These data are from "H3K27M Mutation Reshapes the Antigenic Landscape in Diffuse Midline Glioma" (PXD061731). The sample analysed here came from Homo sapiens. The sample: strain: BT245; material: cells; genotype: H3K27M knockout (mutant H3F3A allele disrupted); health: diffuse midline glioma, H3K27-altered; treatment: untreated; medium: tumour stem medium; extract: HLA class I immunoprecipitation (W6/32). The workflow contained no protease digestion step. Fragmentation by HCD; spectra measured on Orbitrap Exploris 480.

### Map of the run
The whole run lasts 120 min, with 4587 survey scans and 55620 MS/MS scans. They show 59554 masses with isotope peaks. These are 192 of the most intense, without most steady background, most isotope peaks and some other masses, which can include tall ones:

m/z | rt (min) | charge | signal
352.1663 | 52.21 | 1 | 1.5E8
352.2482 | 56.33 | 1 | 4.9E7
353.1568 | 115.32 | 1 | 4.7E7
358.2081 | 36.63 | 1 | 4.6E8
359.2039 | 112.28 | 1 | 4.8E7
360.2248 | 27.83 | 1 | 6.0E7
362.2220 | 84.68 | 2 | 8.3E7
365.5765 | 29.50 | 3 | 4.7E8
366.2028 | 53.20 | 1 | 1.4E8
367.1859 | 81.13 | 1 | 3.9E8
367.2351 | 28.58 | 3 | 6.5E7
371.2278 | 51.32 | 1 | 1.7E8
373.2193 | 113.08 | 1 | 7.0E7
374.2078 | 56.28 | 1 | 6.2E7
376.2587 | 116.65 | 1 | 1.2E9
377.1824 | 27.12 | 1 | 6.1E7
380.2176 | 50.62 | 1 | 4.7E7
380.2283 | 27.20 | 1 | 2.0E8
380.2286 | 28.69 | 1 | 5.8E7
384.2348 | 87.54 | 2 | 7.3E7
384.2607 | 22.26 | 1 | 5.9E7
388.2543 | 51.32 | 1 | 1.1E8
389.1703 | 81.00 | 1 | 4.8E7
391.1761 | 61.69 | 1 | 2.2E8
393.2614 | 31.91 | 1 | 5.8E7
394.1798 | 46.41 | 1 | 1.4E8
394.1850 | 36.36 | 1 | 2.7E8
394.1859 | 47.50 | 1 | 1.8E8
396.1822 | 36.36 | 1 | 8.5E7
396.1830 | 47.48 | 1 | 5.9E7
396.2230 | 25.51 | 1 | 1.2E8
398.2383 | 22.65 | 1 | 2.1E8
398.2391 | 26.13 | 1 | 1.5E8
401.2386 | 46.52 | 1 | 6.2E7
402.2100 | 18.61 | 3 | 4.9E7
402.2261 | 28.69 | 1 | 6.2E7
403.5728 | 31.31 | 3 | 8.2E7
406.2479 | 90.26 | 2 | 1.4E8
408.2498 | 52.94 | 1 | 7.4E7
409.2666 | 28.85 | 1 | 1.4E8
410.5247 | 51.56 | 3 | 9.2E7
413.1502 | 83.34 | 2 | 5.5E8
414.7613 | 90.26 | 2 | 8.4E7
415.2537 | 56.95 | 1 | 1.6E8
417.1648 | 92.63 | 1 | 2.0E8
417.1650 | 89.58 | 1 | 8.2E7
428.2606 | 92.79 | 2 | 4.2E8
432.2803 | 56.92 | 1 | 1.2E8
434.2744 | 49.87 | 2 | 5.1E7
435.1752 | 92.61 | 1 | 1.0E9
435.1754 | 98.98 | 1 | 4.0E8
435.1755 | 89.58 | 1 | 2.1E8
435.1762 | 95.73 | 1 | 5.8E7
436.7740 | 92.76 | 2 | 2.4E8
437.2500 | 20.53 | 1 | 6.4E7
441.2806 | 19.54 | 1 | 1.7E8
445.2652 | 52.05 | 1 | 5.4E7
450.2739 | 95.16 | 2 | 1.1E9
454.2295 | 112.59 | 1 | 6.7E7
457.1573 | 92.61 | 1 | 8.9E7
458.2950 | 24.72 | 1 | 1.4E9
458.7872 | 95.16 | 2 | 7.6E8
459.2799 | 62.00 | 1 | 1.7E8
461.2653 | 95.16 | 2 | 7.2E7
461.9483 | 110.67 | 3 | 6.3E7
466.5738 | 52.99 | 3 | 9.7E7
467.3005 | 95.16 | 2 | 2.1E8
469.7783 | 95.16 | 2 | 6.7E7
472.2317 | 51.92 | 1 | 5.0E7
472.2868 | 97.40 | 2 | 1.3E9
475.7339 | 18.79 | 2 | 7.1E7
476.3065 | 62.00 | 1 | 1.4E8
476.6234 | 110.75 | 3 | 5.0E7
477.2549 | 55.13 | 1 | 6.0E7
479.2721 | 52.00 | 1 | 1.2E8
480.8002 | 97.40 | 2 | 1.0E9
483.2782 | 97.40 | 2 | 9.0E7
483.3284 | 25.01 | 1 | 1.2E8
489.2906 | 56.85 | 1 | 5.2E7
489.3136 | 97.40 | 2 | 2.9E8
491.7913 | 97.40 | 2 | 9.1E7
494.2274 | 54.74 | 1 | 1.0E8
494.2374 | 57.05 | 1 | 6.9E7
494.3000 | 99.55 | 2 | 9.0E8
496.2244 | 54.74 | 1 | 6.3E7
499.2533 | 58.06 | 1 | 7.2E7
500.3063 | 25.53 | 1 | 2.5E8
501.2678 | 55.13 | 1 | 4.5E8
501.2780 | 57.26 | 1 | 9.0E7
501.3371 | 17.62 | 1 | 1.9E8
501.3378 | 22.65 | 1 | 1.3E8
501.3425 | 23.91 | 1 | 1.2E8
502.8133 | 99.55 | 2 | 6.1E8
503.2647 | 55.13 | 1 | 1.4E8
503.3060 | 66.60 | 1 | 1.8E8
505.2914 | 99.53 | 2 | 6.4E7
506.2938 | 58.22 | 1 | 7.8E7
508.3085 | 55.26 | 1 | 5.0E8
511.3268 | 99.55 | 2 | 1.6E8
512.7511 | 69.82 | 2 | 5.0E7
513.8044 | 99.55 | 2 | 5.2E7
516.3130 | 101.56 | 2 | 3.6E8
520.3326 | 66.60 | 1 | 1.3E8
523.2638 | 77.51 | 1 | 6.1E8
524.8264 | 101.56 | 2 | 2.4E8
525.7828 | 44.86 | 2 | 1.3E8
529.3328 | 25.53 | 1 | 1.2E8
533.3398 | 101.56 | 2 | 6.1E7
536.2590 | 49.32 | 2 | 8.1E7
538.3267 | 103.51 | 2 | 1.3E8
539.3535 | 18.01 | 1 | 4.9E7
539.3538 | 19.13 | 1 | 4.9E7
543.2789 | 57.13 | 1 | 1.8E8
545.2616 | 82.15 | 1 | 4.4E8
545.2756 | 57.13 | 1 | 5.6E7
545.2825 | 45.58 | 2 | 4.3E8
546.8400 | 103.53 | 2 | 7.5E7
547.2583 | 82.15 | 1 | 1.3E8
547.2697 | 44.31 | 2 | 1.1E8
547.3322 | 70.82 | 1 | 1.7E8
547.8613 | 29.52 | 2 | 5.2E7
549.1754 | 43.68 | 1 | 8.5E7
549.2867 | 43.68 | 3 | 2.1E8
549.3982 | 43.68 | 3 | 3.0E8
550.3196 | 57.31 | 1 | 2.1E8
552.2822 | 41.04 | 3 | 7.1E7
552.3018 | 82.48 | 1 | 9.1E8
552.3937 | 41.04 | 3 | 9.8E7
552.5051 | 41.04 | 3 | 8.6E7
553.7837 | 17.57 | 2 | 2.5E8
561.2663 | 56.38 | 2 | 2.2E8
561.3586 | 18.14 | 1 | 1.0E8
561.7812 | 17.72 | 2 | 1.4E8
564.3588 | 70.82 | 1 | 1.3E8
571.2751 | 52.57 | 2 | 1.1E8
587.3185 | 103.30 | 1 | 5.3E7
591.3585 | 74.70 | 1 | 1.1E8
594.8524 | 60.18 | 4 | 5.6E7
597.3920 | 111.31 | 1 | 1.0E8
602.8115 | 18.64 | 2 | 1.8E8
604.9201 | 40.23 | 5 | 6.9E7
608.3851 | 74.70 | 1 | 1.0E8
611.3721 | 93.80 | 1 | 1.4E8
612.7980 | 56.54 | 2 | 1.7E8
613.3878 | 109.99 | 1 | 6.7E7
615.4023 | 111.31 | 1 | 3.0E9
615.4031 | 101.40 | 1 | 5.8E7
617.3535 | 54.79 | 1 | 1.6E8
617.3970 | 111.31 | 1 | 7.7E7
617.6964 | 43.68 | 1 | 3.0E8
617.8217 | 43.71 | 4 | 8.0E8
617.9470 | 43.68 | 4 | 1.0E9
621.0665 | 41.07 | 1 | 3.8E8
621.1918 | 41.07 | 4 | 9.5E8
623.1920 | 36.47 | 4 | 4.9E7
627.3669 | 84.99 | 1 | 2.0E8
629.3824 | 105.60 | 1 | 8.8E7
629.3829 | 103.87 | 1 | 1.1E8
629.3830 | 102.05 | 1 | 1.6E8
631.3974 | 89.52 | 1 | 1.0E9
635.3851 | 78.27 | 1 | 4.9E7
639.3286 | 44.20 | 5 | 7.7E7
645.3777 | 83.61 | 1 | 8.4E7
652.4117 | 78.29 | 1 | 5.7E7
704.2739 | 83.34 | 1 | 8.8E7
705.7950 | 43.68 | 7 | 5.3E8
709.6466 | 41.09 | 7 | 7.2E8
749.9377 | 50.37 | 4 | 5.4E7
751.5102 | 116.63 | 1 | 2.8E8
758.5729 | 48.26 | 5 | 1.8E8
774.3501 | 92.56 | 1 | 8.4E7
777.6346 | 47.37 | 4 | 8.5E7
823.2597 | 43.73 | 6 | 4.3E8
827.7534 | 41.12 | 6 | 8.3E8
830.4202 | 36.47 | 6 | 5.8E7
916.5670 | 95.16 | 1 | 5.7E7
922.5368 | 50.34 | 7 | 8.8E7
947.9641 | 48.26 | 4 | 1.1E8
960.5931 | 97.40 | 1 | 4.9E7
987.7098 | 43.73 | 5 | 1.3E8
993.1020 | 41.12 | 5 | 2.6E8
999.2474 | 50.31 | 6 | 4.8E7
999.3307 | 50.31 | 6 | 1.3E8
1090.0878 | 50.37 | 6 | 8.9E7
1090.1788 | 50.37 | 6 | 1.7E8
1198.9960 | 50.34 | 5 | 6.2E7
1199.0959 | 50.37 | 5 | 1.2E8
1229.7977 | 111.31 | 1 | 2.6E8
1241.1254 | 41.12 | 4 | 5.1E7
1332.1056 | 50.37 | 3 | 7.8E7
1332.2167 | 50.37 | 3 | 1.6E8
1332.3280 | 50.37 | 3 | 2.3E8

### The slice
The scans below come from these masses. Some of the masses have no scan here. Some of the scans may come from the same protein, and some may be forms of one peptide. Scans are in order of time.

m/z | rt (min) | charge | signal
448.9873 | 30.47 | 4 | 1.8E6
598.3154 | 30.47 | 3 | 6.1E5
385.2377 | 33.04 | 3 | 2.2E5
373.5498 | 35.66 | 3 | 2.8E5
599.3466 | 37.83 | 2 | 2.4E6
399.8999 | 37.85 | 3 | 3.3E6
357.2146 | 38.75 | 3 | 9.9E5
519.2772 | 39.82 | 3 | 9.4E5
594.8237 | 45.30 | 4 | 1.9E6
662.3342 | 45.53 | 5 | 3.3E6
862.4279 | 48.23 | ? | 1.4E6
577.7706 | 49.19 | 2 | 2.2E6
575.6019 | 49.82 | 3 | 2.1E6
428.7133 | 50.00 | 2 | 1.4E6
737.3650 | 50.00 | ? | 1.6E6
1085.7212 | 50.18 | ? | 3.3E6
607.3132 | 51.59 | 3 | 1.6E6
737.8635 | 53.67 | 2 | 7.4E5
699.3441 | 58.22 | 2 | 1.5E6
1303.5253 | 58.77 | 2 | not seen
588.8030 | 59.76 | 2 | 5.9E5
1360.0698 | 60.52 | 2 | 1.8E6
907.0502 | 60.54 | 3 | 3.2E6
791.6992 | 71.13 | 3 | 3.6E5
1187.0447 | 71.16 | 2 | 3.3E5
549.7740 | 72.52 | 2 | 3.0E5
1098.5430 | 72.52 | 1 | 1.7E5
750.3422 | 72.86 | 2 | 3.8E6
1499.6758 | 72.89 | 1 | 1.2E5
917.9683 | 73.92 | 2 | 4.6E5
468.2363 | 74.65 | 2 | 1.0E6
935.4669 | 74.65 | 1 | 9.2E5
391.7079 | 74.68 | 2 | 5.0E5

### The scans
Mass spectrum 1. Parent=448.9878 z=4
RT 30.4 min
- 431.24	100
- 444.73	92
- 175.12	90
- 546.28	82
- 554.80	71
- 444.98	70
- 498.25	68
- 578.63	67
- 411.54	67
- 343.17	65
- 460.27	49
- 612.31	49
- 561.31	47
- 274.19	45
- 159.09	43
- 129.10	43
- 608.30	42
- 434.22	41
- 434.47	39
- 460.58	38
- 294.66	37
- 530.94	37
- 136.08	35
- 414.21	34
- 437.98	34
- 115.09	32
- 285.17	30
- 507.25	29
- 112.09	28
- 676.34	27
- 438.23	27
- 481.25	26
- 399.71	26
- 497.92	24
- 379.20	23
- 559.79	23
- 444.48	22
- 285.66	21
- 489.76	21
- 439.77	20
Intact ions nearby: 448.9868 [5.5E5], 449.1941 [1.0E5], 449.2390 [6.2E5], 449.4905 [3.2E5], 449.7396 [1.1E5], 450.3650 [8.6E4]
Peak labels: 175.12 [y1+]; 274.19 [y2+]; 460.27 [y3+]; 561.31 [y4+]; 676.34 [y5+]; 498.25 [y7++]; 554.80 [y8++]; 612.31 [y9++]; 460.58 [y10+++]; 546.28 [y13+++]; 285.17 [b3+]; 414.21 [b4+]; 285.66 [b5++]; 343.17 [b6++]; 399.71 [b7++]; 481.25 [b8++]; 411.54 [b10+++]; 507.25 [b12+++]; 608.30 [b10-NH3++]; 444.48 [precursor-H2O++++]; 444.73 [precursor-NH3++++]; 112.09 [imm R-NH3]; 136.08 [imm Y]; 159.09 [imm W]; 444.98 [precursor-NH3++++ 13C]
Rank 1: RGAERDLYRDTWVR, probability 99%
Source protein: Mitochondrial fission process protein 1 (MTFP1, Q9UDX5)

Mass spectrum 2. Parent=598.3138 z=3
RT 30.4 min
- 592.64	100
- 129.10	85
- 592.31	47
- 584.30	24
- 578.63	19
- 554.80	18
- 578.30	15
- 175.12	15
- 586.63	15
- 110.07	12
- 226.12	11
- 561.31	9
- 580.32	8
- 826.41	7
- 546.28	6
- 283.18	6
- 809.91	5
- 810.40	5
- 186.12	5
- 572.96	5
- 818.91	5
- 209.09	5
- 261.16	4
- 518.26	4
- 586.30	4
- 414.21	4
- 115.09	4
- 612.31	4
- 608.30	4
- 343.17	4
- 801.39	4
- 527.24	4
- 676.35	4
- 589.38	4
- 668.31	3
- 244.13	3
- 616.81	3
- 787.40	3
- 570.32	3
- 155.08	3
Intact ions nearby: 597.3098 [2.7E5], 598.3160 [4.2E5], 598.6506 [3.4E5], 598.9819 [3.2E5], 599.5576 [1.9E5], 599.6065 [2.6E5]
The same neutral mass as scan 1, in a different charge state and at about the same time. Recurring here: scan 1's b4+, b6++, y1+, y4+, y5+, y8++ and y9++.
Peak labels: 175.12 [y1+]; 561.31 [y4+]; 676.35 [y5+]; 554.80 [y8++]; 612.31 [y9++]; 818.91 [y13++]; 414.21 [b4+]; 343.17 [b6++]; 616.81 [b10++]; 809.91 [b13++]; 546.28 [y8-NH3++]; 810.40 [y13-NH3++]; 668.31 [b6-NH3+]; 608.30 [b10-NH3++]; 801.39 [b13-NH3++]; 592.31 [precursor-H2O+++]; 592.64 [precursor-NH3+++]
Rank 1: RGAERDLYRDTWVR, probability 99%
Source protein: Mitochondrial fission process protein 1 (MTFP1, Q9UDX5)

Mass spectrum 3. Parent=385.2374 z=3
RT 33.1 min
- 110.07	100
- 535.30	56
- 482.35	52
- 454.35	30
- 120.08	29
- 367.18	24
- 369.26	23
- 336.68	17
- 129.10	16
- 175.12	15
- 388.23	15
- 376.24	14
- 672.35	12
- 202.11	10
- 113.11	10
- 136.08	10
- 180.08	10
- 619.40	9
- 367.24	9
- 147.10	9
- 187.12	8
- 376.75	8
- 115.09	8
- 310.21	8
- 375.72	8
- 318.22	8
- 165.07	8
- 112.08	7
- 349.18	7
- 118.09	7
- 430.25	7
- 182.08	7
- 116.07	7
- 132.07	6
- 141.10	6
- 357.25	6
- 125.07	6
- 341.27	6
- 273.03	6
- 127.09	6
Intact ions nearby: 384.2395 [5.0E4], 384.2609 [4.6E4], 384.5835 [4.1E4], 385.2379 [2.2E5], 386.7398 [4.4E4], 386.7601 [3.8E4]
Peak labels: 175.12 [y1+]; 388.23 [y3+]; 535.30 [y4+]; 672.35 [y5+]; 336.68 [y5++]; 369.26 [b3+]; 482.35 [b4+]; 619.40 [b5+]; 310.21 [b5++]; 120.08 [b2-NH3++]; 341.27 [a3+]; 454.35 [a4+]; 110.07 [imm H]
Rank 1: RVLIHFNVR, probability 99%
Source protein: Pleckstrin homology domain-containing family B member 1 (PLEKHB1, Q9UF11)

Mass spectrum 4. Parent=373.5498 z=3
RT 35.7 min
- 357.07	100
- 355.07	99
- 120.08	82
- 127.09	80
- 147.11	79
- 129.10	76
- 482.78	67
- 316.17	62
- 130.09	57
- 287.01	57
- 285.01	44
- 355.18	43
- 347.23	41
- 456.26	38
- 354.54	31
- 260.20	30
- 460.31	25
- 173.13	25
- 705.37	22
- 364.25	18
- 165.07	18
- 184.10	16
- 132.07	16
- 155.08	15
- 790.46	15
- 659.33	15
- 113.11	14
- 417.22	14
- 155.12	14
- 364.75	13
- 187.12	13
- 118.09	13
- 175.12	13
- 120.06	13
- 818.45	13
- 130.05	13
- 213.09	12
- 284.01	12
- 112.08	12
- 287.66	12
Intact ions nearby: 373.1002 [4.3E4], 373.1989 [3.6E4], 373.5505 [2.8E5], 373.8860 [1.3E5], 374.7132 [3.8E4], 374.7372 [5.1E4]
Peak labels: 147.11 [y1+]; 260.20 [y2+]; 347.23 [y3+]; 460.31 [y4+]; 482.78 [y8++]; 354.54 [y9+++]; 155.08 [b2+]; 659.33 [b6+]; 129.10 [y1-H2O+]; 130.09 [y1-NH3+]; 127.09 [a2+]; 120.08 [imm F]
Rank 1: GPNRSFLSLK, probability 98%
Source protein: Neurogenic locus notch homolog protein 2 (NOTCH2, Q04721)

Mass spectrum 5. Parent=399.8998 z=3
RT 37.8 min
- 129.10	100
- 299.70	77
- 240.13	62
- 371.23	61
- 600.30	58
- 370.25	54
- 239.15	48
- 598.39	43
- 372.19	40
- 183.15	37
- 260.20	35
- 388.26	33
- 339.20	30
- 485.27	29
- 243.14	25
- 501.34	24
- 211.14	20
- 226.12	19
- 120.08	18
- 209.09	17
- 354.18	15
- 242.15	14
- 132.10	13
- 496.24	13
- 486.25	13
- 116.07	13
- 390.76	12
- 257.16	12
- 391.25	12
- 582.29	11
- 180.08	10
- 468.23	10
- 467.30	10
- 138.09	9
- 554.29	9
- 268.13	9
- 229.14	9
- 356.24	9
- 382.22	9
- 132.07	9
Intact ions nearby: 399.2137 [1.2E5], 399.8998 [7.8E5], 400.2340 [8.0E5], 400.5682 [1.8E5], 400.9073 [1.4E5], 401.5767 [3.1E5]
Peak labels: 132.10 [y1+]; 260.20 [y2+]; 388.26 [y3+]; 501.34 [y4+]; 598.39 [y5+]; 299.70 [y5++]; 243.14 [b2+]; 372.19 [b3+]; 485.27 [b4+]; 600.30 [b5+]; 370.25 [y3-H2O+]; 371.23 [y3-NH3+]; 226.12 [b2-NH3+]; 354.18 [b3-H2O+]; 582.29 [b5-H2O+]; 183.15 [int. PI-CO]; 211.14 [int. PI]; 242.15 [int. IQ]; 257.16 [int. QK]; 339.20 [int. PIQ]; 486.25 [int. KELD]
Rank 1: NKELDPIQKL, probability 99%
Source protein: ATP synthase peripheral stalk subunit F6, mitochondrial (ATP5PF, P18859)

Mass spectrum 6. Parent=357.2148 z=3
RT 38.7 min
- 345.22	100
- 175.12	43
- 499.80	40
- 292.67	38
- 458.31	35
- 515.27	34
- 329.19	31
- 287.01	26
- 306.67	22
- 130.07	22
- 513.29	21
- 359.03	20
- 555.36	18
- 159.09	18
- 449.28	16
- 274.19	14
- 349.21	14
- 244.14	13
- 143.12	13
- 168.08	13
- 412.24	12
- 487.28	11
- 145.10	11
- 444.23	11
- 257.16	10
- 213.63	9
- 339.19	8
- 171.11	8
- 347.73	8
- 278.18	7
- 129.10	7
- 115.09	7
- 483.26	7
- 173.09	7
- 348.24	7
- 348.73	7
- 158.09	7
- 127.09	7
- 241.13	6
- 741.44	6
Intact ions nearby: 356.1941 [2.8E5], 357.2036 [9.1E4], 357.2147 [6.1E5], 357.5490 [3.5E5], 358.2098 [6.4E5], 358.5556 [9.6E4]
Peak labels: 175.12 [y1+]; 274.19 [y2+]; 345.22 [y3+]; 458.31 [y4+]; 555.36 [y5+]; 278.18 [y5++]; 741.44 [y6+]; 449.28 [y7++]; 499.80 [y8++]; 173.09 [b2+]; 329.19 [b3+]; 515.27 [b4+]; 306.67 [b5++]; 158.09 [y1-NH3+]; 257.16 [y2-NH3+]; 145.10 [a2+]; 487.28 [a4+]; 143.12 [int. AV-CO]; 171.11 [int. AV]; 444.23 [int. TRW]; 159.09 [imm W]
Rank 1: ATRWPLAVR, probability 99%
Source protein: Mitochondrial fission process protein 1 (MTFP1, Q9UDX5)

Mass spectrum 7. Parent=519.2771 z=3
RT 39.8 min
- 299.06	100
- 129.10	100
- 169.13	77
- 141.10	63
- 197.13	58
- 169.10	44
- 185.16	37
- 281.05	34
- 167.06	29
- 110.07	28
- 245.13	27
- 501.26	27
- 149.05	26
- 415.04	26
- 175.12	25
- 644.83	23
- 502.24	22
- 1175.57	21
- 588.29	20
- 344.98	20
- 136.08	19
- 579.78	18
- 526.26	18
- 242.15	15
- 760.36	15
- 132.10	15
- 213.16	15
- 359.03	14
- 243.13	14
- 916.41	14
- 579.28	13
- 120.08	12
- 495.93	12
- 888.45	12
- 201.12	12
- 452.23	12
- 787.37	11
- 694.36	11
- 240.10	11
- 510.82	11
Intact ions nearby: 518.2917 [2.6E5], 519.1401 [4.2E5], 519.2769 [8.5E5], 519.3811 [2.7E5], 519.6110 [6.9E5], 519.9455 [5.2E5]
Peak labels: 132.10 [y1+]; 526.26 [y4+]; 760.36 [y6+]; 888.45 [y7+]; 1175.57 [y10+]; 588.29 [y10++]; 644.83 [y11++]; 694.36 [y12++]; 169.10 [b2+]; 242.15 [y2-H2O+]; 243.13 [y2-NH3+]; 579.28 [y10-H2O++]; 579.78 [y10-NH3++]; 141.10 [a2+]; 110.07 [imm H]; 136.08 [imm Y]
Rank 1: APVISAEKAYHEQL, probability 99%
Source protein: Tubulin alpha-1A chain (TUBA1A, Q71U36) (or a close relative)

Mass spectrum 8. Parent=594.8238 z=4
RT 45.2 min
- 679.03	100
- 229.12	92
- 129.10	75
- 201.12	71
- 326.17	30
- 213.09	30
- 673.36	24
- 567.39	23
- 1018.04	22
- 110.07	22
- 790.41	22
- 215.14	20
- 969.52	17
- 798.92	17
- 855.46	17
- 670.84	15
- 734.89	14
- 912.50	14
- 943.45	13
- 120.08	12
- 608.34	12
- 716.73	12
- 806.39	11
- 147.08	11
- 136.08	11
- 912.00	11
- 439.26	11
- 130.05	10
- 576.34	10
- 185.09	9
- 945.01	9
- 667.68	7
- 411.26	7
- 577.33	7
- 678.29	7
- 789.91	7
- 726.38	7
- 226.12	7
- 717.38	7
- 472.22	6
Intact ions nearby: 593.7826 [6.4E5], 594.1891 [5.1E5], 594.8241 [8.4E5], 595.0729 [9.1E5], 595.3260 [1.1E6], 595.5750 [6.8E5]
Peak labels: 147.08 [y1+]; 678.29 [y5+]; 806.39 [y6+]; 943.45 [y7+]; 670.84 [y11++]; 734.89 [y12++]; 798.92 [y13++]; 855.46 [y14++]; 912.00 [y15++]; 608.34 [y15+++]; 969.52 [y16++]; 1018.04 [y17++]; 679.03 [y17+++]; 716.73 [y18+++]; 229.12 [b2+]; 439.26 [b4+]; 130.05 [y1-NH3+]; 726.38 [y12-NH3++]; 789.91 [y13-H2O++]; 790.41 [y13-NH3++]; 201.12 [a2+]; 411.26 [a4+]; 185.09 [int. PD-CO]; 213.09 [int. PD]; 326.17 [int. IPD]; 110.07 [imm H]; 912.50 [y15++ 13C]
Rank 1: VEIPDLIQKGVIQHKEKC[+57.0215]NQ, probability 99%
Source protein: Ubiquitin-fold modifier-conjugating enzyme 1 (UFC1, Q9Y3C8)

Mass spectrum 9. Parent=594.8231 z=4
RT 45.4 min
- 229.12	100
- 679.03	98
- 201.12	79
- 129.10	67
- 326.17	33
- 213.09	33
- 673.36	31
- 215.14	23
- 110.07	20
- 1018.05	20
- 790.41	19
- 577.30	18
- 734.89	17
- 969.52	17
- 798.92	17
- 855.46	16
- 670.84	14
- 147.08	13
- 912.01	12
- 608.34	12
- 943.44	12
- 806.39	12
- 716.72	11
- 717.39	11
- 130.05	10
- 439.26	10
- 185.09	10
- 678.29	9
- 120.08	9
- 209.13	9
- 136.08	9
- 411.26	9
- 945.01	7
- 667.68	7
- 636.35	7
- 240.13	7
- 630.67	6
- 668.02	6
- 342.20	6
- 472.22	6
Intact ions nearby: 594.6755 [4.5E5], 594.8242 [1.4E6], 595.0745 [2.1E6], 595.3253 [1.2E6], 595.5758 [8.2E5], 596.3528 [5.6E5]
The same precursor as scan 8 and at about the same time. Shared peaks include scan 8's y13++, y14++, y15++, y15+++, y16++, y17++, y17+++ and y18+++.
Peak labels: 147.08 [y1+]; 678.29 [y5+]; 806.39 [y6+]; 943.44 [y7+]; 472.22 [y7++]; 670.84 [y11++]; 734.89 [y12++]; 798.92 [y13++]; 855.46 [y14++]; 912.01 [y15++]; 608.34 [y15+++]; 969.52 [y16++]; 1018.05 [y17++]; 679.03 [y17+++]; 716.72 [y18+++]; 229.12 [b2+]; 342.20 [b3+]; 439.26 [b4+]; 130.05 [y1-NH3+]; 790.41 [y13-NH3++]; 201.12 [a2+]; 411.26 [a4+]; 185.09 [int. PD-CO]; 213.09 [int. PD]; 326.17 [int. IPD]; 110.07 [imm H]
Rank 1: VEIPDLIQKGVIQHKEKC[+57.0215]NQ, probability 99%
Source protein: Ubiquitin-fold modifier-conjugating enzyme 1 (UFC1, Q9Y3C8)

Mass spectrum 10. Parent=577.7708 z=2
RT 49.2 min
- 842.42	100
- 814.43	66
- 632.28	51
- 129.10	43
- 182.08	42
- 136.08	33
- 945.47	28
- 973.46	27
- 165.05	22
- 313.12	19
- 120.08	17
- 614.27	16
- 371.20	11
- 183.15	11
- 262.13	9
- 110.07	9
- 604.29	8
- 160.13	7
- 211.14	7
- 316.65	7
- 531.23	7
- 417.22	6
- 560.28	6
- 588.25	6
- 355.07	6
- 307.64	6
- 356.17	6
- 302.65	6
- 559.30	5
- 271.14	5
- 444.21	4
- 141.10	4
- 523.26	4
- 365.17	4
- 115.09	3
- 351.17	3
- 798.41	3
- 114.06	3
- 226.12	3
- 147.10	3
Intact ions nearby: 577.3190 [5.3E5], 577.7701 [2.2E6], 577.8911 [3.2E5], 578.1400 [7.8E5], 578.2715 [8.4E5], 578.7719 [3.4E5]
Peak labels: 182.08 [y1+]; 313.12 [y2+]; 523.26 [y4+]; 371.20 [b3+]; 531.23 [b4+]; 632.28 [b5+]; 316.65 [b5++]; 365.17 [b6++]; 842.42 [b7+]; 973.46 [b8+]; 614.27 [b5-H2O+]; 307.64 [b5-H2O++]; 356.17 [b6-H2O++]; 604.29 [a5+]; 814.43 [a7+]; 945.47 [a8+]; 183.15 [int. PL-CO]; 211.14 [int. PL]; 136.08 [imm Y]
Rank 1: RVDC[+57.0215]TPLMY, probability 99%
Source protein: Putative N-acetylated-alpha-linked acidic dipeptidase (FOLH1B, Q9HBA9) (or a close relative)

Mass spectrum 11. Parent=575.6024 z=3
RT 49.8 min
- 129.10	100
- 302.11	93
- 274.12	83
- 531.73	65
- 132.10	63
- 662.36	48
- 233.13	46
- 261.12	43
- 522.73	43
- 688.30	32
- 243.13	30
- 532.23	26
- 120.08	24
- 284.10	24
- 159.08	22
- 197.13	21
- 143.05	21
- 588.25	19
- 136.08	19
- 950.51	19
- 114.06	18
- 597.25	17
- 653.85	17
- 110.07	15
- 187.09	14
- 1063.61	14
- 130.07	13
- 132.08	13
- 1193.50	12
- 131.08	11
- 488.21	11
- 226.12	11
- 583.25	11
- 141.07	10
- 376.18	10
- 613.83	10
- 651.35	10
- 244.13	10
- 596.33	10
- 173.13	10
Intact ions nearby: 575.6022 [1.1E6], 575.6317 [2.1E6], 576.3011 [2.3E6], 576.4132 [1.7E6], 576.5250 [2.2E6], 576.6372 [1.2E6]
Peak labels: 132.10 [y1+]; 488.21 [b9++]; 531.73 [b10++]; 1193.50 [b11+]; 597.25 [b11++]; 243.13 [y2-H2O+]; 522.73 [b10-H2O++]; 588.25 [b11-H2O++]; 688.30 [b13-H2O++]; 159.08 [a2+]; 110.07 [imm H]
Rank 1: DANIHGHTESMISAEL, probability 90%
Source protein: Inactive tyrosine-protein kinase transmembrane receptor ROR1 (ROR1, Q01973)

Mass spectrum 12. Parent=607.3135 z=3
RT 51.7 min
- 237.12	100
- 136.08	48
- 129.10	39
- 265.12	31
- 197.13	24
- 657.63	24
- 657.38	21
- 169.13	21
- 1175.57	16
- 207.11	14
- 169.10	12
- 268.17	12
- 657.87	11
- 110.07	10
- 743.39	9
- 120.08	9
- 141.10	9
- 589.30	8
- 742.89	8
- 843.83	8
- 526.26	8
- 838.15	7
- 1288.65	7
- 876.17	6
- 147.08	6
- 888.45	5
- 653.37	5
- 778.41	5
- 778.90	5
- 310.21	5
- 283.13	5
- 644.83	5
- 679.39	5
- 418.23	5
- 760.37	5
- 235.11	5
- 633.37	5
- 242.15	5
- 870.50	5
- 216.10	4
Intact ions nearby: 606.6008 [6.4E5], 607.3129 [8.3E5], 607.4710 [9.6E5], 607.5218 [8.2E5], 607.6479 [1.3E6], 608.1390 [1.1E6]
Against scan 7, this peptide measures about 264.11 Da heavier. Shared peaks include that scan's y4+, y6+, y7+, y10+ and y11++.
Peak labels: 526.26 [y4+]; 760.37 [y6+]; 888.45 [y7+]; 1175.57 [y10+]; 1288.65 [y11+]; 644.83 [y11++]; 742.89 [y13++]; 778.41 [y14++]; 265.12 [b2+]; 242.15 [y2-H2O+]; 237.12 [a2+]; 141.10 [int. AP-CO]; 169.10 [int. AP]; 169.13 [int. PV-CO]; 197.13 [int. PV]; 207.11 [int. YA-CO]; 235.11 [int. YA]; 268.17 [int. APV]; 310.21 [int. PVI]; 110.07 [imm H]; 136.08 [imm Y]; 743.39 [y13++ 13C]
Rank 1: TYAPVISAEKAYHEQL, probability 90%
Source protein: Tubulin alpha-1A chain (TUBA1A, Q71U36) (or a close relative)

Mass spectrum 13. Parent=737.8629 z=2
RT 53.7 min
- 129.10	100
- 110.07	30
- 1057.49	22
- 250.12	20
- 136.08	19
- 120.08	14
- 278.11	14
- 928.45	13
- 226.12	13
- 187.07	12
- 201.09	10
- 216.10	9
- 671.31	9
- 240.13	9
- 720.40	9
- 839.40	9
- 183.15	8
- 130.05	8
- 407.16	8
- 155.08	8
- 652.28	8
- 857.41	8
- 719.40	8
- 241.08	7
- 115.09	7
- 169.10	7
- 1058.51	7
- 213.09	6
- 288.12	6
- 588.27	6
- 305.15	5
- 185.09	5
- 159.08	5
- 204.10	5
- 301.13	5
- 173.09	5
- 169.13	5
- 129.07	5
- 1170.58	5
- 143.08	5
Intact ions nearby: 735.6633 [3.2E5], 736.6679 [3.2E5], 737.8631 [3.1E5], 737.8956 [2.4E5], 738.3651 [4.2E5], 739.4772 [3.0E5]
Peak labels: 204.10 [y2+]; 305.15 [y3+]; 301.13 [b2+]; 671.31 [b5+]; 857.41 [b7+]; 928.45 [b8+]; 1057.49 [b9+]; 1170.58 [b10+]; 187.07 [y2-NH3+]; 288.12 [y3-NH3+]; 839.40 [b7-H2O+]; 110.07 [imm H]; 136.08 [imm Y]
Rank 1: YHEQLSVAEITNA, probability 99%
Source protein: Tubulin alpha-1A chain (TUBA1A, Q71U36) (or a close relative)

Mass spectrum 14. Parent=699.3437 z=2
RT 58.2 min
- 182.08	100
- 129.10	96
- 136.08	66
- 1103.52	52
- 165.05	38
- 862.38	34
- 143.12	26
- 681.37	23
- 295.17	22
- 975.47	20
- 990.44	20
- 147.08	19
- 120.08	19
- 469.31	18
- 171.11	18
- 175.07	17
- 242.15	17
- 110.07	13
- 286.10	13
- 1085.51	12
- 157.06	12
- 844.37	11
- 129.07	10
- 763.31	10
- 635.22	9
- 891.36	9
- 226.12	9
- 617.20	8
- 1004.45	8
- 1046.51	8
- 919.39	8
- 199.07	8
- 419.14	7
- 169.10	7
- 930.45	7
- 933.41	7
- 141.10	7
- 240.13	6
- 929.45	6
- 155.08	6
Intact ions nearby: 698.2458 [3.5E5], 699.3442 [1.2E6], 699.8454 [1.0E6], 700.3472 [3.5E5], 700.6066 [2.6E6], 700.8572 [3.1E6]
Peak labels: 182.08 [y1+]; 295.17 [y2+]; 175.07 [b2+]; 419.14 [b4+]; 635.22 [b6+]; 763.31 [b7+]; 862.38 [b8+]; 975.47 [b9+]; 1103.52 [b11+]; 157.06 [b2-H2O+]; 286.10 [b3-H2O+]; 617.20 [b6-H2O+]; 844.37 [b8-H2O+]; 1085.51 [b11-H2O+]; 147.08 [a2+]; 129.07 [int. AG]; 143.12 [int. GL-CO]; 171.11 [int. GL]; 242.15 [int. IAG]; 136.08 [imm Y]
Rank 1: SSEDSEKVIAGLY, probability 99%
Source protein: DNA-dependent protein kinase catalytic subunit (PRKDC, P78527)

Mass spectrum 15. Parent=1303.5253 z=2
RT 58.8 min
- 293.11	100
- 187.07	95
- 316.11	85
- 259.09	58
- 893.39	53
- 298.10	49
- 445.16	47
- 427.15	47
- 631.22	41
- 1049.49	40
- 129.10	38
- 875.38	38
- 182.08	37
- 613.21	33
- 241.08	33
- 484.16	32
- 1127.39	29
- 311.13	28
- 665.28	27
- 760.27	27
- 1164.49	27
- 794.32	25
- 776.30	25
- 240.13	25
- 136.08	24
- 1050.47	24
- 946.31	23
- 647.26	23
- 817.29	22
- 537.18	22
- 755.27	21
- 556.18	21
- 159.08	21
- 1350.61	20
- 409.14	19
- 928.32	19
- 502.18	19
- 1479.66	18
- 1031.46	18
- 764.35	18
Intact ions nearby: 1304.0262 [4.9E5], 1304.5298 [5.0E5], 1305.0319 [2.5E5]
Peak labels: 182.08 [y1+]; 311.13 [y2+]; 755.27 [y6+]; 1127.39 [y10+]; 665.28 [b5+]; 794.32 [b6+]; 893.39 [b7+]; 1049.49 [b9+]; 1164.49 [b10+]; 1350.61 [b12+]; 1479.66 [b13+]; 293.11 [y2-H2O+]; 240.13 [b2-H2O+]; 647.26 [b5-H2O+]; 776.30 [b6-H2O+]; 875.38 [b7-H2O+]; 1031.46 [b9-H2O+]; 159.08 [int. EG-CO]; 187.07 [int. EG]; 241.08 [int. EE-H2O]; 259.09 [int. EE]; 298.10 [int. EGE-H2O]; 316.11 [int. EGE]; 445.16 [int. EGEE]; 537.18 [int. DYEE]; 136.08 [imm Y]
Rank 1: EKDYEEVGVDSVEGEGEEEGEEY, probability 90%
Source protein: Tubulin alpha-1A chain (TUBA1A, Q71U36) (or a close relative)

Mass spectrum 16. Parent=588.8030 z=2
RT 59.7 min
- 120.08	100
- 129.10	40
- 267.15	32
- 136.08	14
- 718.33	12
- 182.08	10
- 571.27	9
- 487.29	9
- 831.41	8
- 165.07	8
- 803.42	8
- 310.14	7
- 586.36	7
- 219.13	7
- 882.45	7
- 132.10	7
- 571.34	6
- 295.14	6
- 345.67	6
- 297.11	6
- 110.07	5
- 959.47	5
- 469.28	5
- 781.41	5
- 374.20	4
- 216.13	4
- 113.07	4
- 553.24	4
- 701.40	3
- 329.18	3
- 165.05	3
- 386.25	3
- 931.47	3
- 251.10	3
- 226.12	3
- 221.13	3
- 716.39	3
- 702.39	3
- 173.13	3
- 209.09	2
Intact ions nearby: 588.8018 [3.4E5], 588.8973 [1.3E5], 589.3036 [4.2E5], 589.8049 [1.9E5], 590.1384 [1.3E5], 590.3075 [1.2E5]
Peak labels: 182.08 [y1+]; 297.11 [y2+]; 882.45 [y8+]; 295.14 [b2+]; 781.41 [b7+]; 267.15 [a2+]; 216.13 [int. SK]; 374.20 [int. TGSK]; 120.08 [imm F]; 136.08 [imm Y]
Rank 1: FFTGSKLVDY, probability 70%
Source protein: 45 kDa calcium-binding protein (SDF4, Q9BRK5), if the peptide is right

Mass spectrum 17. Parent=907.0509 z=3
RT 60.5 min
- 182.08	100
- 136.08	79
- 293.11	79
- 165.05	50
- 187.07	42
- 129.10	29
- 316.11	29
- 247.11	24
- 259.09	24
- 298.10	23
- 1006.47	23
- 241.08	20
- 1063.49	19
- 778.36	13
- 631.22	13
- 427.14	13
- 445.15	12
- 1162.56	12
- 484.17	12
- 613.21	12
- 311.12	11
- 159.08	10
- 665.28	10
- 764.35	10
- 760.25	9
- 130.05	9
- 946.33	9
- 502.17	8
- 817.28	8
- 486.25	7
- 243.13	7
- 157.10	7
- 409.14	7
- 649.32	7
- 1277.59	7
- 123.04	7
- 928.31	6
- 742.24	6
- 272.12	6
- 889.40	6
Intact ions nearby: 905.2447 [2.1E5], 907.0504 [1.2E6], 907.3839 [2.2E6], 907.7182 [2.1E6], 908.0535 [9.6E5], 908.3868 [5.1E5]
Relative to scan 15, this peptide measures about 113.09 Da heavier. Shared peaks include scan 15's y1+ and y2+. Moved by the same mass: scan 15's b5+ to 778.36 (b6+ here), b7+ to 1006.47 (b8+ here), b9+ to 1162.56 (b10+ here), b10+ to 1277.59 (b11+ here).
Peak labels: 182.08 [y1+]; 311.12 [y2+]; 243.13 [b2+]; 486.25 [b4+]; 649.32 [b5+]; 778.36 [b6+]; 1006.47 [b8+]; 1063.49 [b9+]; 1162.56 [b10+]; 1277.59 [b11+]; 293.11 [y2-H2O+]; 889.40 [b7-H2O+]; 129.10 [int. VG-CO]; 157.10 [int. VG]; 159.08 [int. EG-CO]; 187.07 [int. EG]; 241.08 [int. EE-H2O]; 259.09 [int. EE]; 272.12 [int. GVD]; 298.10 [int. EGE-H2O]; 316.11 [int. EGE]; 445.15 [int. EGEE]; 136.08 [imm Y]
Rank 1: LEKDYEEVGVDSVEGEGEEEGEEY, probability 90%
Source protein: Tubulin alpha-1A chain (TUBA1A, Q71U36) (or a close relative)

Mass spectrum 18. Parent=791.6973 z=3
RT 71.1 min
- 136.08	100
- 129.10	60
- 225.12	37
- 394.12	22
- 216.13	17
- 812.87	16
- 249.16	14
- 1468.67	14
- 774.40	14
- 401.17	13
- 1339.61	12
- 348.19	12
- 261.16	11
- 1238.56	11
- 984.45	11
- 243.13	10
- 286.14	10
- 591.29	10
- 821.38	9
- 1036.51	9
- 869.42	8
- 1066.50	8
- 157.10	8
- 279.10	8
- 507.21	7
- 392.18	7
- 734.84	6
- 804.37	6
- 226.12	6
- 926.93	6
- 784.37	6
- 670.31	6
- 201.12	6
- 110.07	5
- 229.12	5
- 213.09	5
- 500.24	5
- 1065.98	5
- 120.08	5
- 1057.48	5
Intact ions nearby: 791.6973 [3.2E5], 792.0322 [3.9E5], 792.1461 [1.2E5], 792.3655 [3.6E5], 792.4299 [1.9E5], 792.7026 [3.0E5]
Peak labels: 261.16 [y2+]; 348.19 [y3+]; 591.29 [y5+]; 821.38 [y7+]; 1036.51 [y9+]; 1238.56 [y11+]; 1339.61 [y12+]; 670.31 [y12++]; 1468.67 [y13+]; 734.84 [y13++]; 784.37 [y14++]; 812.87 [y15++]; 869.42 [y16++]; 926.93 [y17++]; 984.45 [y18++]; 1065.98 [y19++]; 243.13 [b2+]; 804.37 [y15-NH3++]; 1057.48 [y19-NH3++]; 225.12 [b2-H2O+]; 129.10 [int. GV-CO]; 157.10 [int. GV]; 201.12 [int. DL-CO]; 216.13 [int. SK]; 229.12 [int. DL]; 279.10 [int. YD]; 286.14 [int. DLG]; 392.18 [int. LYD]; 394.12 [int. YDD]; 401.17 [int. DDLG]; 507.21 [int. LYDD]; 136.08 [imm Y]
Rank 1: [+42.0106]-SLYDDLGVETSDSKTEGWSKN, probability 99%
Source protein: Splicing factor 45 (RBM17, Q96I25)

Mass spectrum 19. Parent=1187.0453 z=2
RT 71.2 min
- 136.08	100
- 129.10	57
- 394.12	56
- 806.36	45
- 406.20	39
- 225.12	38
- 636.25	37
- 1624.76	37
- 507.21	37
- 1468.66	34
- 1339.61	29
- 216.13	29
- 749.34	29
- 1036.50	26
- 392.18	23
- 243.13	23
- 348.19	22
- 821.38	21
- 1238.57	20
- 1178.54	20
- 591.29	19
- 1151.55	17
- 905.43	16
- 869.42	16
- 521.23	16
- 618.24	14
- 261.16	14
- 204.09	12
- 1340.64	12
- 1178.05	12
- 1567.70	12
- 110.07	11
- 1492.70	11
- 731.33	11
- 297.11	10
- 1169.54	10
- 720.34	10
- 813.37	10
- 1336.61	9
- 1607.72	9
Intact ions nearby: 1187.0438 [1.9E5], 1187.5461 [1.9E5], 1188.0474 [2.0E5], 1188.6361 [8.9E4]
Same neutral mass as scan 18, at another charge and at about the same time. Recurring here: scan 18's y3+, y5+, y7+, y9+, y11+, y12+, y13+ and y16++.
Peak labels: 261.16 [y2+]; 348.19 [y3+]; 591.29 [y5+]; 720.34 [y6+]; 821.38 [y7+]; 1036.50 [y9+]; 1151.55 [y10+]; 1238.57 [y11+]; 1339.61 [y12+]; 1468.66 [y13+]; 1567.70 [y14+]; 1624.76 [y15+]; 869.42 [y16++]; 243.13 [b2+]; 406.20 [b3+]; 521.23 [b4+]; 636.25 [b5+]; 749.34 [b6+]; 806.36 [b7+]; 905.43 [b8+]; 1607.72 [y15-NH3+]; 225.12 [b2-H2O+]; 618.24 [b5-H2O+]; 731.33 [b6-H2O+]; 1178.05 [precursor-H2O++]; 1178.54 [precursor-NH3++]; 216.13 [int. SK]; 392.18 [int. LYD]; 394.12 [int. YDD]; 507.21 [int. LYDD]; 136.08 [imm Y]
Rank 1: [+42.0106]-SLYDDLGVETSDSKTEGWSKN, probability 99%
Source protein: Splicing factor 45 (RBM17, Q96I25)

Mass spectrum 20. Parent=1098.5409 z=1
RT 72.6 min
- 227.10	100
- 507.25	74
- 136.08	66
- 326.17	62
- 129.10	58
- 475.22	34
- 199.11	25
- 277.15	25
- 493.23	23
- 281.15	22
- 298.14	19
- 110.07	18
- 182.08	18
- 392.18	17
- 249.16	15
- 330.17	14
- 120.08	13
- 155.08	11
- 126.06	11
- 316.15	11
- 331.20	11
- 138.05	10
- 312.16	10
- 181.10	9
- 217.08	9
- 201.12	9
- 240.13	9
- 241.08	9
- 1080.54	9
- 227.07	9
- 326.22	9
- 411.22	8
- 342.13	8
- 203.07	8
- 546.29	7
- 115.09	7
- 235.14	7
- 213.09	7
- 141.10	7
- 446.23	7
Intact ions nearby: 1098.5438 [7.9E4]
Peak labels: 182.08 [y1+]; 281.15 [y2+]; 507.25 [y4+]; 277.15 [b2+]; 392.18 [b3+]; 493.23 [b4+]; 475.22 [b4-H2O+]; 249.16 [a2+]; 1080.54 [precursor-H2O+]; 298.14 [int. DTV-H2O]; 312.16 [int. LDT-H2O]; 316.15 [int. DTV]; 326.17 [int. VPE]; 330.17 [int. LDT]; 136.08 [imm Y]
Rank 1: YLDTVPEVY, probability 95%
Source protein: DNA-dependent protein kinase catalytic subunit (PRKDC, P78527)

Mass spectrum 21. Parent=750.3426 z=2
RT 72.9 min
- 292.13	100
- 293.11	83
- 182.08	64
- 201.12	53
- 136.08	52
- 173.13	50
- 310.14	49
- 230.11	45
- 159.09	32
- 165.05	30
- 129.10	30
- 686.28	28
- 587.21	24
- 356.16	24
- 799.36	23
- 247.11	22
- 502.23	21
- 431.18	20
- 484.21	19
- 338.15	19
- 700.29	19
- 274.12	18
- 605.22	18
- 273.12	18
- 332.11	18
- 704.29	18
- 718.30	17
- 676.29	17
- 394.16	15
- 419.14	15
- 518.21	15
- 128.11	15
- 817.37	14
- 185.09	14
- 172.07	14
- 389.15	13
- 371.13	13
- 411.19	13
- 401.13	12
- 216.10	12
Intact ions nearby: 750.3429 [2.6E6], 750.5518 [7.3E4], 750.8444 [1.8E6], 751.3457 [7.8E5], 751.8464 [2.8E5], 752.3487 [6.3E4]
Peak labels: 182.08 [y1+]; 310.14 [y2+]; 411.19 [y3+]; 201.12 [b2+]; 431.18 [b4+]; 518.21 [b5+]; 704.29 [b6+]; 817.37 [b7+]; 292.13 [y2-H2O+]; 293.11 [y2-NH3+]; 394.16 [y3-NH3+]; 686.28 [b6-H2O+]; 799.36 [b7-H2O+]; 173.13 [a2+]; 676.29 [a6+]; 172.07 [int. GN]; 216.10 [int. NT]; 230.11 [int. TQ]; 273.12 [int. GNT]; 274.12 [int. SW]; 332.11 [int. TDD]; 371.13 [int. DSW-H2O]; 389.15 [int. DSW]; 419.14 [int. TDDS]; 502.23 [int. DSWL]; 136.08 [imm Y]; 159.09 [imm W]
Rank 1: VTDDSWLGNTTQY, probability 90%
Source protein: Nuclear factor of activated T-cells, cytoplasmic 1 (NFATC1, O95644)

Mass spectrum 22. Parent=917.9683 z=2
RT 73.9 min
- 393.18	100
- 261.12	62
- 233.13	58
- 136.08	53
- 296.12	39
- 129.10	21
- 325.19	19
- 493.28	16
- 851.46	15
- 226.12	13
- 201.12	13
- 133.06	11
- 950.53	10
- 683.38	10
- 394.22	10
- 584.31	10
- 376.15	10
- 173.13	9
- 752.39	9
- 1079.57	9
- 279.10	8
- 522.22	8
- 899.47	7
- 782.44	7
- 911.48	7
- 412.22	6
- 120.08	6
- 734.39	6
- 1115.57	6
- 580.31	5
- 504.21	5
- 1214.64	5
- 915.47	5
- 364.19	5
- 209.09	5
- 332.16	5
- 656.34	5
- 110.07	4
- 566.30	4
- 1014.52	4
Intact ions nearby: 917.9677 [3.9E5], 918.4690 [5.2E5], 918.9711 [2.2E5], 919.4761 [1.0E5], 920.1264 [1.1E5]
Peak labels: 133.06 [y1+]; 296.12 [y2+]; 393.18 [y3+]; 522.22 [y4+]; 201.12 [b2+]; 364.19 [b3+]; 1115.57 [b11+]; 1214.64 [b12+]; 279.10 [y2-NH3+]; 376.15 [y3-NH3+]; 504.21 [y4-H2O+]; 173.13 [a2+]; 226.12 [int. PQ]; 233.13 [int. YP-CO]; 261.12 [int. YP]; 325.19 [int. PQV]; 332.16 [int. YPA]; 412.22 [int. PQVS]; 493.28 [int. PAPQV]; 580.31 [int. PAPQVS]; 584.31 [int. PQVSTA]; 136.08 [imm Y]
Rank 1: SIYPAPQVSTAVVEPYN, probability 99%
Source protein: Tubulin alpha-1A chain (TUBA1A, Q71U36) (or a close relative)

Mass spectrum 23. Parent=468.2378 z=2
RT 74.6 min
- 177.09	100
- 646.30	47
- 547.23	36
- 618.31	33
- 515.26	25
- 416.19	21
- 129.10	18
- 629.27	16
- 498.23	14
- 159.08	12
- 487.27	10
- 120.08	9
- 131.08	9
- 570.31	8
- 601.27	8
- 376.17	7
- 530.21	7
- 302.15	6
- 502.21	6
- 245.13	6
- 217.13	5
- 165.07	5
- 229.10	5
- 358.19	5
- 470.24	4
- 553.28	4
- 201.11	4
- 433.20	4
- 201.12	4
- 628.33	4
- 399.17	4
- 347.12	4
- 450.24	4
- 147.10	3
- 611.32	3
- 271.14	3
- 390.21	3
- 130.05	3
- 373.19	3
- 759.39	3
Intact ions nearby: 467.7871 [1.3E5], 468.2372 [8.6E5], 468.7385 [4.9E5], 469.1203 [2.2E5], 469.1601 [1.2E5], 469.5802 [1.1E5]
Peak labels: 177.09 [y2+]; 229.10 [b2+]; 376.17 [b3+]; 433.20 [b4+]; 547.23 [b5+]; 646.30 [b6+]; 759.39 [b7+]; 159.08 [y2-H2O+]; 530.21 [b5-NH3+]; 629.27 [b6-NH3+]; 201.11 [a2+]; 618.31 [a6+]; 201.12 [int. IS]; 217.13 [int. PF-CO]; 245.13 [int. PF]; 271.14 [int. GNV]; 302.15 [int. PFG]; 416.19 [int. PFGN]; 515.26 [int. PFGNV]; 120.08 [imm F]
Rank 1: MPFGNVISA, probability 95%
Source protein: CUGBP Elav-like family member 2 (CELF2, O95319)

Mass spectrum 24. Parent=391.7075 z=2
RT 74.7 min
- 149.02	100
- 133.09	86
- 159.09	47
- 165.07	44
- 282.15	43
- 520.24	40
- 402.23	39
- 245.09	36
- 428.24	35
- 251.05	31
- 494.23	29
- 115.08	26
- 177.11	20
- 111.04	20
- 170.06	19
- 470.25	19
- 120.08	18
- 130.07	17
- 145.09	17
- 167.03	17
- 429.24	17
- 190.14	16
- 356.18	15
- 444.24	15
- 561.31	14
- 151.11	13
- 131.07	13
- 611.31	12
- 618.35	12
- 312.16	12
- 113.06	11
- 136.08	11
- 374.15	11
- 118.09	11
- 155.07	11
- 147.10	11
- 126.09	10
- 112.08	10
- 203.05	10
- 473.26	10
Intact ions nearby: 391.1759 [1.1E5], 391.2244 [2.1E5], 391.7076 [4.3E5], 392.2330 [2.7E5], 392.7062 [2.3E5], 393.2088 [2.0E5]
Peak labels: no assignments
Rank 1: not identified

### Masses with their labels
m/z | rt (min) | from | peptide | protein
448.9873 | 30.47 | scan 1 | RGAERDLYRDTWVR | MTFP1
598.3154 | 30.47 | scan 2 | RGAERDLYRDTWVR | MTFP1
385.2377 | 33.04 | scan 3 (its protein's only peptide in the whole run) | RVLIHFNVR | PLEKHB1 (rests on one peptide)
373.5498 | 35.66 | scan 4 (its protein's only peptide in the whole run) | GPNRSFLSLK | NOTCH2 (rests on one peptide)
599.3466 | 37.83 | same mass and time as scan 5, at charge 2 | NKELDPIQKL | ATP5PF
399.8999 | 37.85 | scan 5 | NKELDPIQKL | ATP5PF
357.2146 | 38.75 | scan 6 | ATRWPLAVR | MTFP1
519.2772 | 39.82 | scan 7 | APVISAEKAYHEQL | TUBA1A (or a close relative)
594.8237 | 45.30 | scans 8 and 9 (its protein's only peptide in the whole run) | VEIPDLIQKGVIQHKEKC[+57.0215]NQ | UFC1 (rests on one peptide)
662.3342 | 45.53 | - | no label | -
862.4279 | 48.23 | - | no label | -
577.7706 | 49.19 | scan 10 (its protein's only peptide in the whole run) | RVDC[+57.0215]TPLMY | FOLH1B (or a close relative) (rests on one peptide)
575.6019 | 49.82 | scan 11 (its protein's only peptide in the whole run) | DANIHGHTESMISAEL | ROR1 (rests on one peptide)
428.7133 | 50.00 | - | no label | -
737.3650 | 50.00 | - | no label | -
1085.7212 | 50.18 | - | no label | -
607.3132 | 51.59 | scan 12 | TYAPVISAEKAYHEQL | TUBA1A (or a close relative)
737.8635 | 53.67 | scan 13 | YHEQLSVAEITNA | TUBA1A (or a close relative)
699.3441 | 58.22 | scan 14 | SSEDSEKVIAGLY | PRKDC
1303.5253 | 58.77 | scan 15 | EKDYEEVGVDSVEGEGEEEGEEY | TUBA1A (or a close relative)
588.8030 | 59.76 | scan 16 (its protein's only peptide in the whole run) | FFTGSKLVDY (uncertain) | SDF4, if the peptide is right (rests on one peptide)
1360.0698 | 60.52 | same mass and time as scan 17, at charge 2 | LEKDYEEVGVDSVEGEGEEEGEEY | TUBA1A (or a close relative)
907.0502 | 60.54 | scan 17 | LEKDYEEVGVDSVEGEGEEEGEEY | TUBA1A (or a close relative)
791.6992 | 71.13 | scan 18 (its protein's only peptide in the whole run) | [+42.0106]-SLYDDLGVETSDSKTEGWSKN | RBM17 (rests on one peptide)
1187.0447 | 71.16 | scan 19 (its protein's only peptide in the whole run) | [+42.0106]-SLYDDLGVETSDSKTEGWSKN | RBM17 (rests on one peptide)
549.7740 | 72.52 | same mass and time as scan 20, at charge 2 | YLDTVPEVY | PRKDC
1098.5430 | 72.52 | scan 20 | YLDTVPEVY | PRKDC
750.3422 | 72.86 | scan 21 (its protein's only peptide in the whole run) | VTDDSWLGNTTQY | NFATC1 (rests on one peptide)
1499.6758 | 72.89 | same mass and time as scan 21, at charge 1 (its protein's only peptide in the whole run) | VTDDSWLGNTTQY | NFATC1 (rests on one peptide)
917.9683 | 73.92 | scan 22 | SIYPAPQVSTAVVEPYN | TUBA1A (or a close relative)
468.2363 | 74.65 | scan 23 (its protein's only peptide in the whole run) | MPFGNVISA | CELF2 (rests on one peptide)
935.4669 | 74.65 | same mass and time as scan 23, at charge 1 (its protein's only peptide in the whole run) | MPFGNVISA | CELF2 (rests on one peptide)
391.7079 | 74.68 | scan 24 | no label | -

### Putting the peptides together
- Scans 1, 2 and 6: 2 peptides of Mitochondrial fission process protein 1 (MTFP1, Q9UDX5). These scans cover residues 7-20 and 114-122 of its 166 residues.
- Scans 7, 12, 13, 15, 17 and 22: 6 peptides of Tubulin alpha-1A chain (TUBA1A, Q71U36). These scans cover residues 170-186, 271-294 and 428-451 of its 451 residues. Each could also come from a close relative.
- Scans 14 and 20: 2 peptides of DNA-dependent protein kinase catalytic subunit (PRKDC, P78527). These scans cover residues 423-431 and 3366-3378 of its 4128 residues.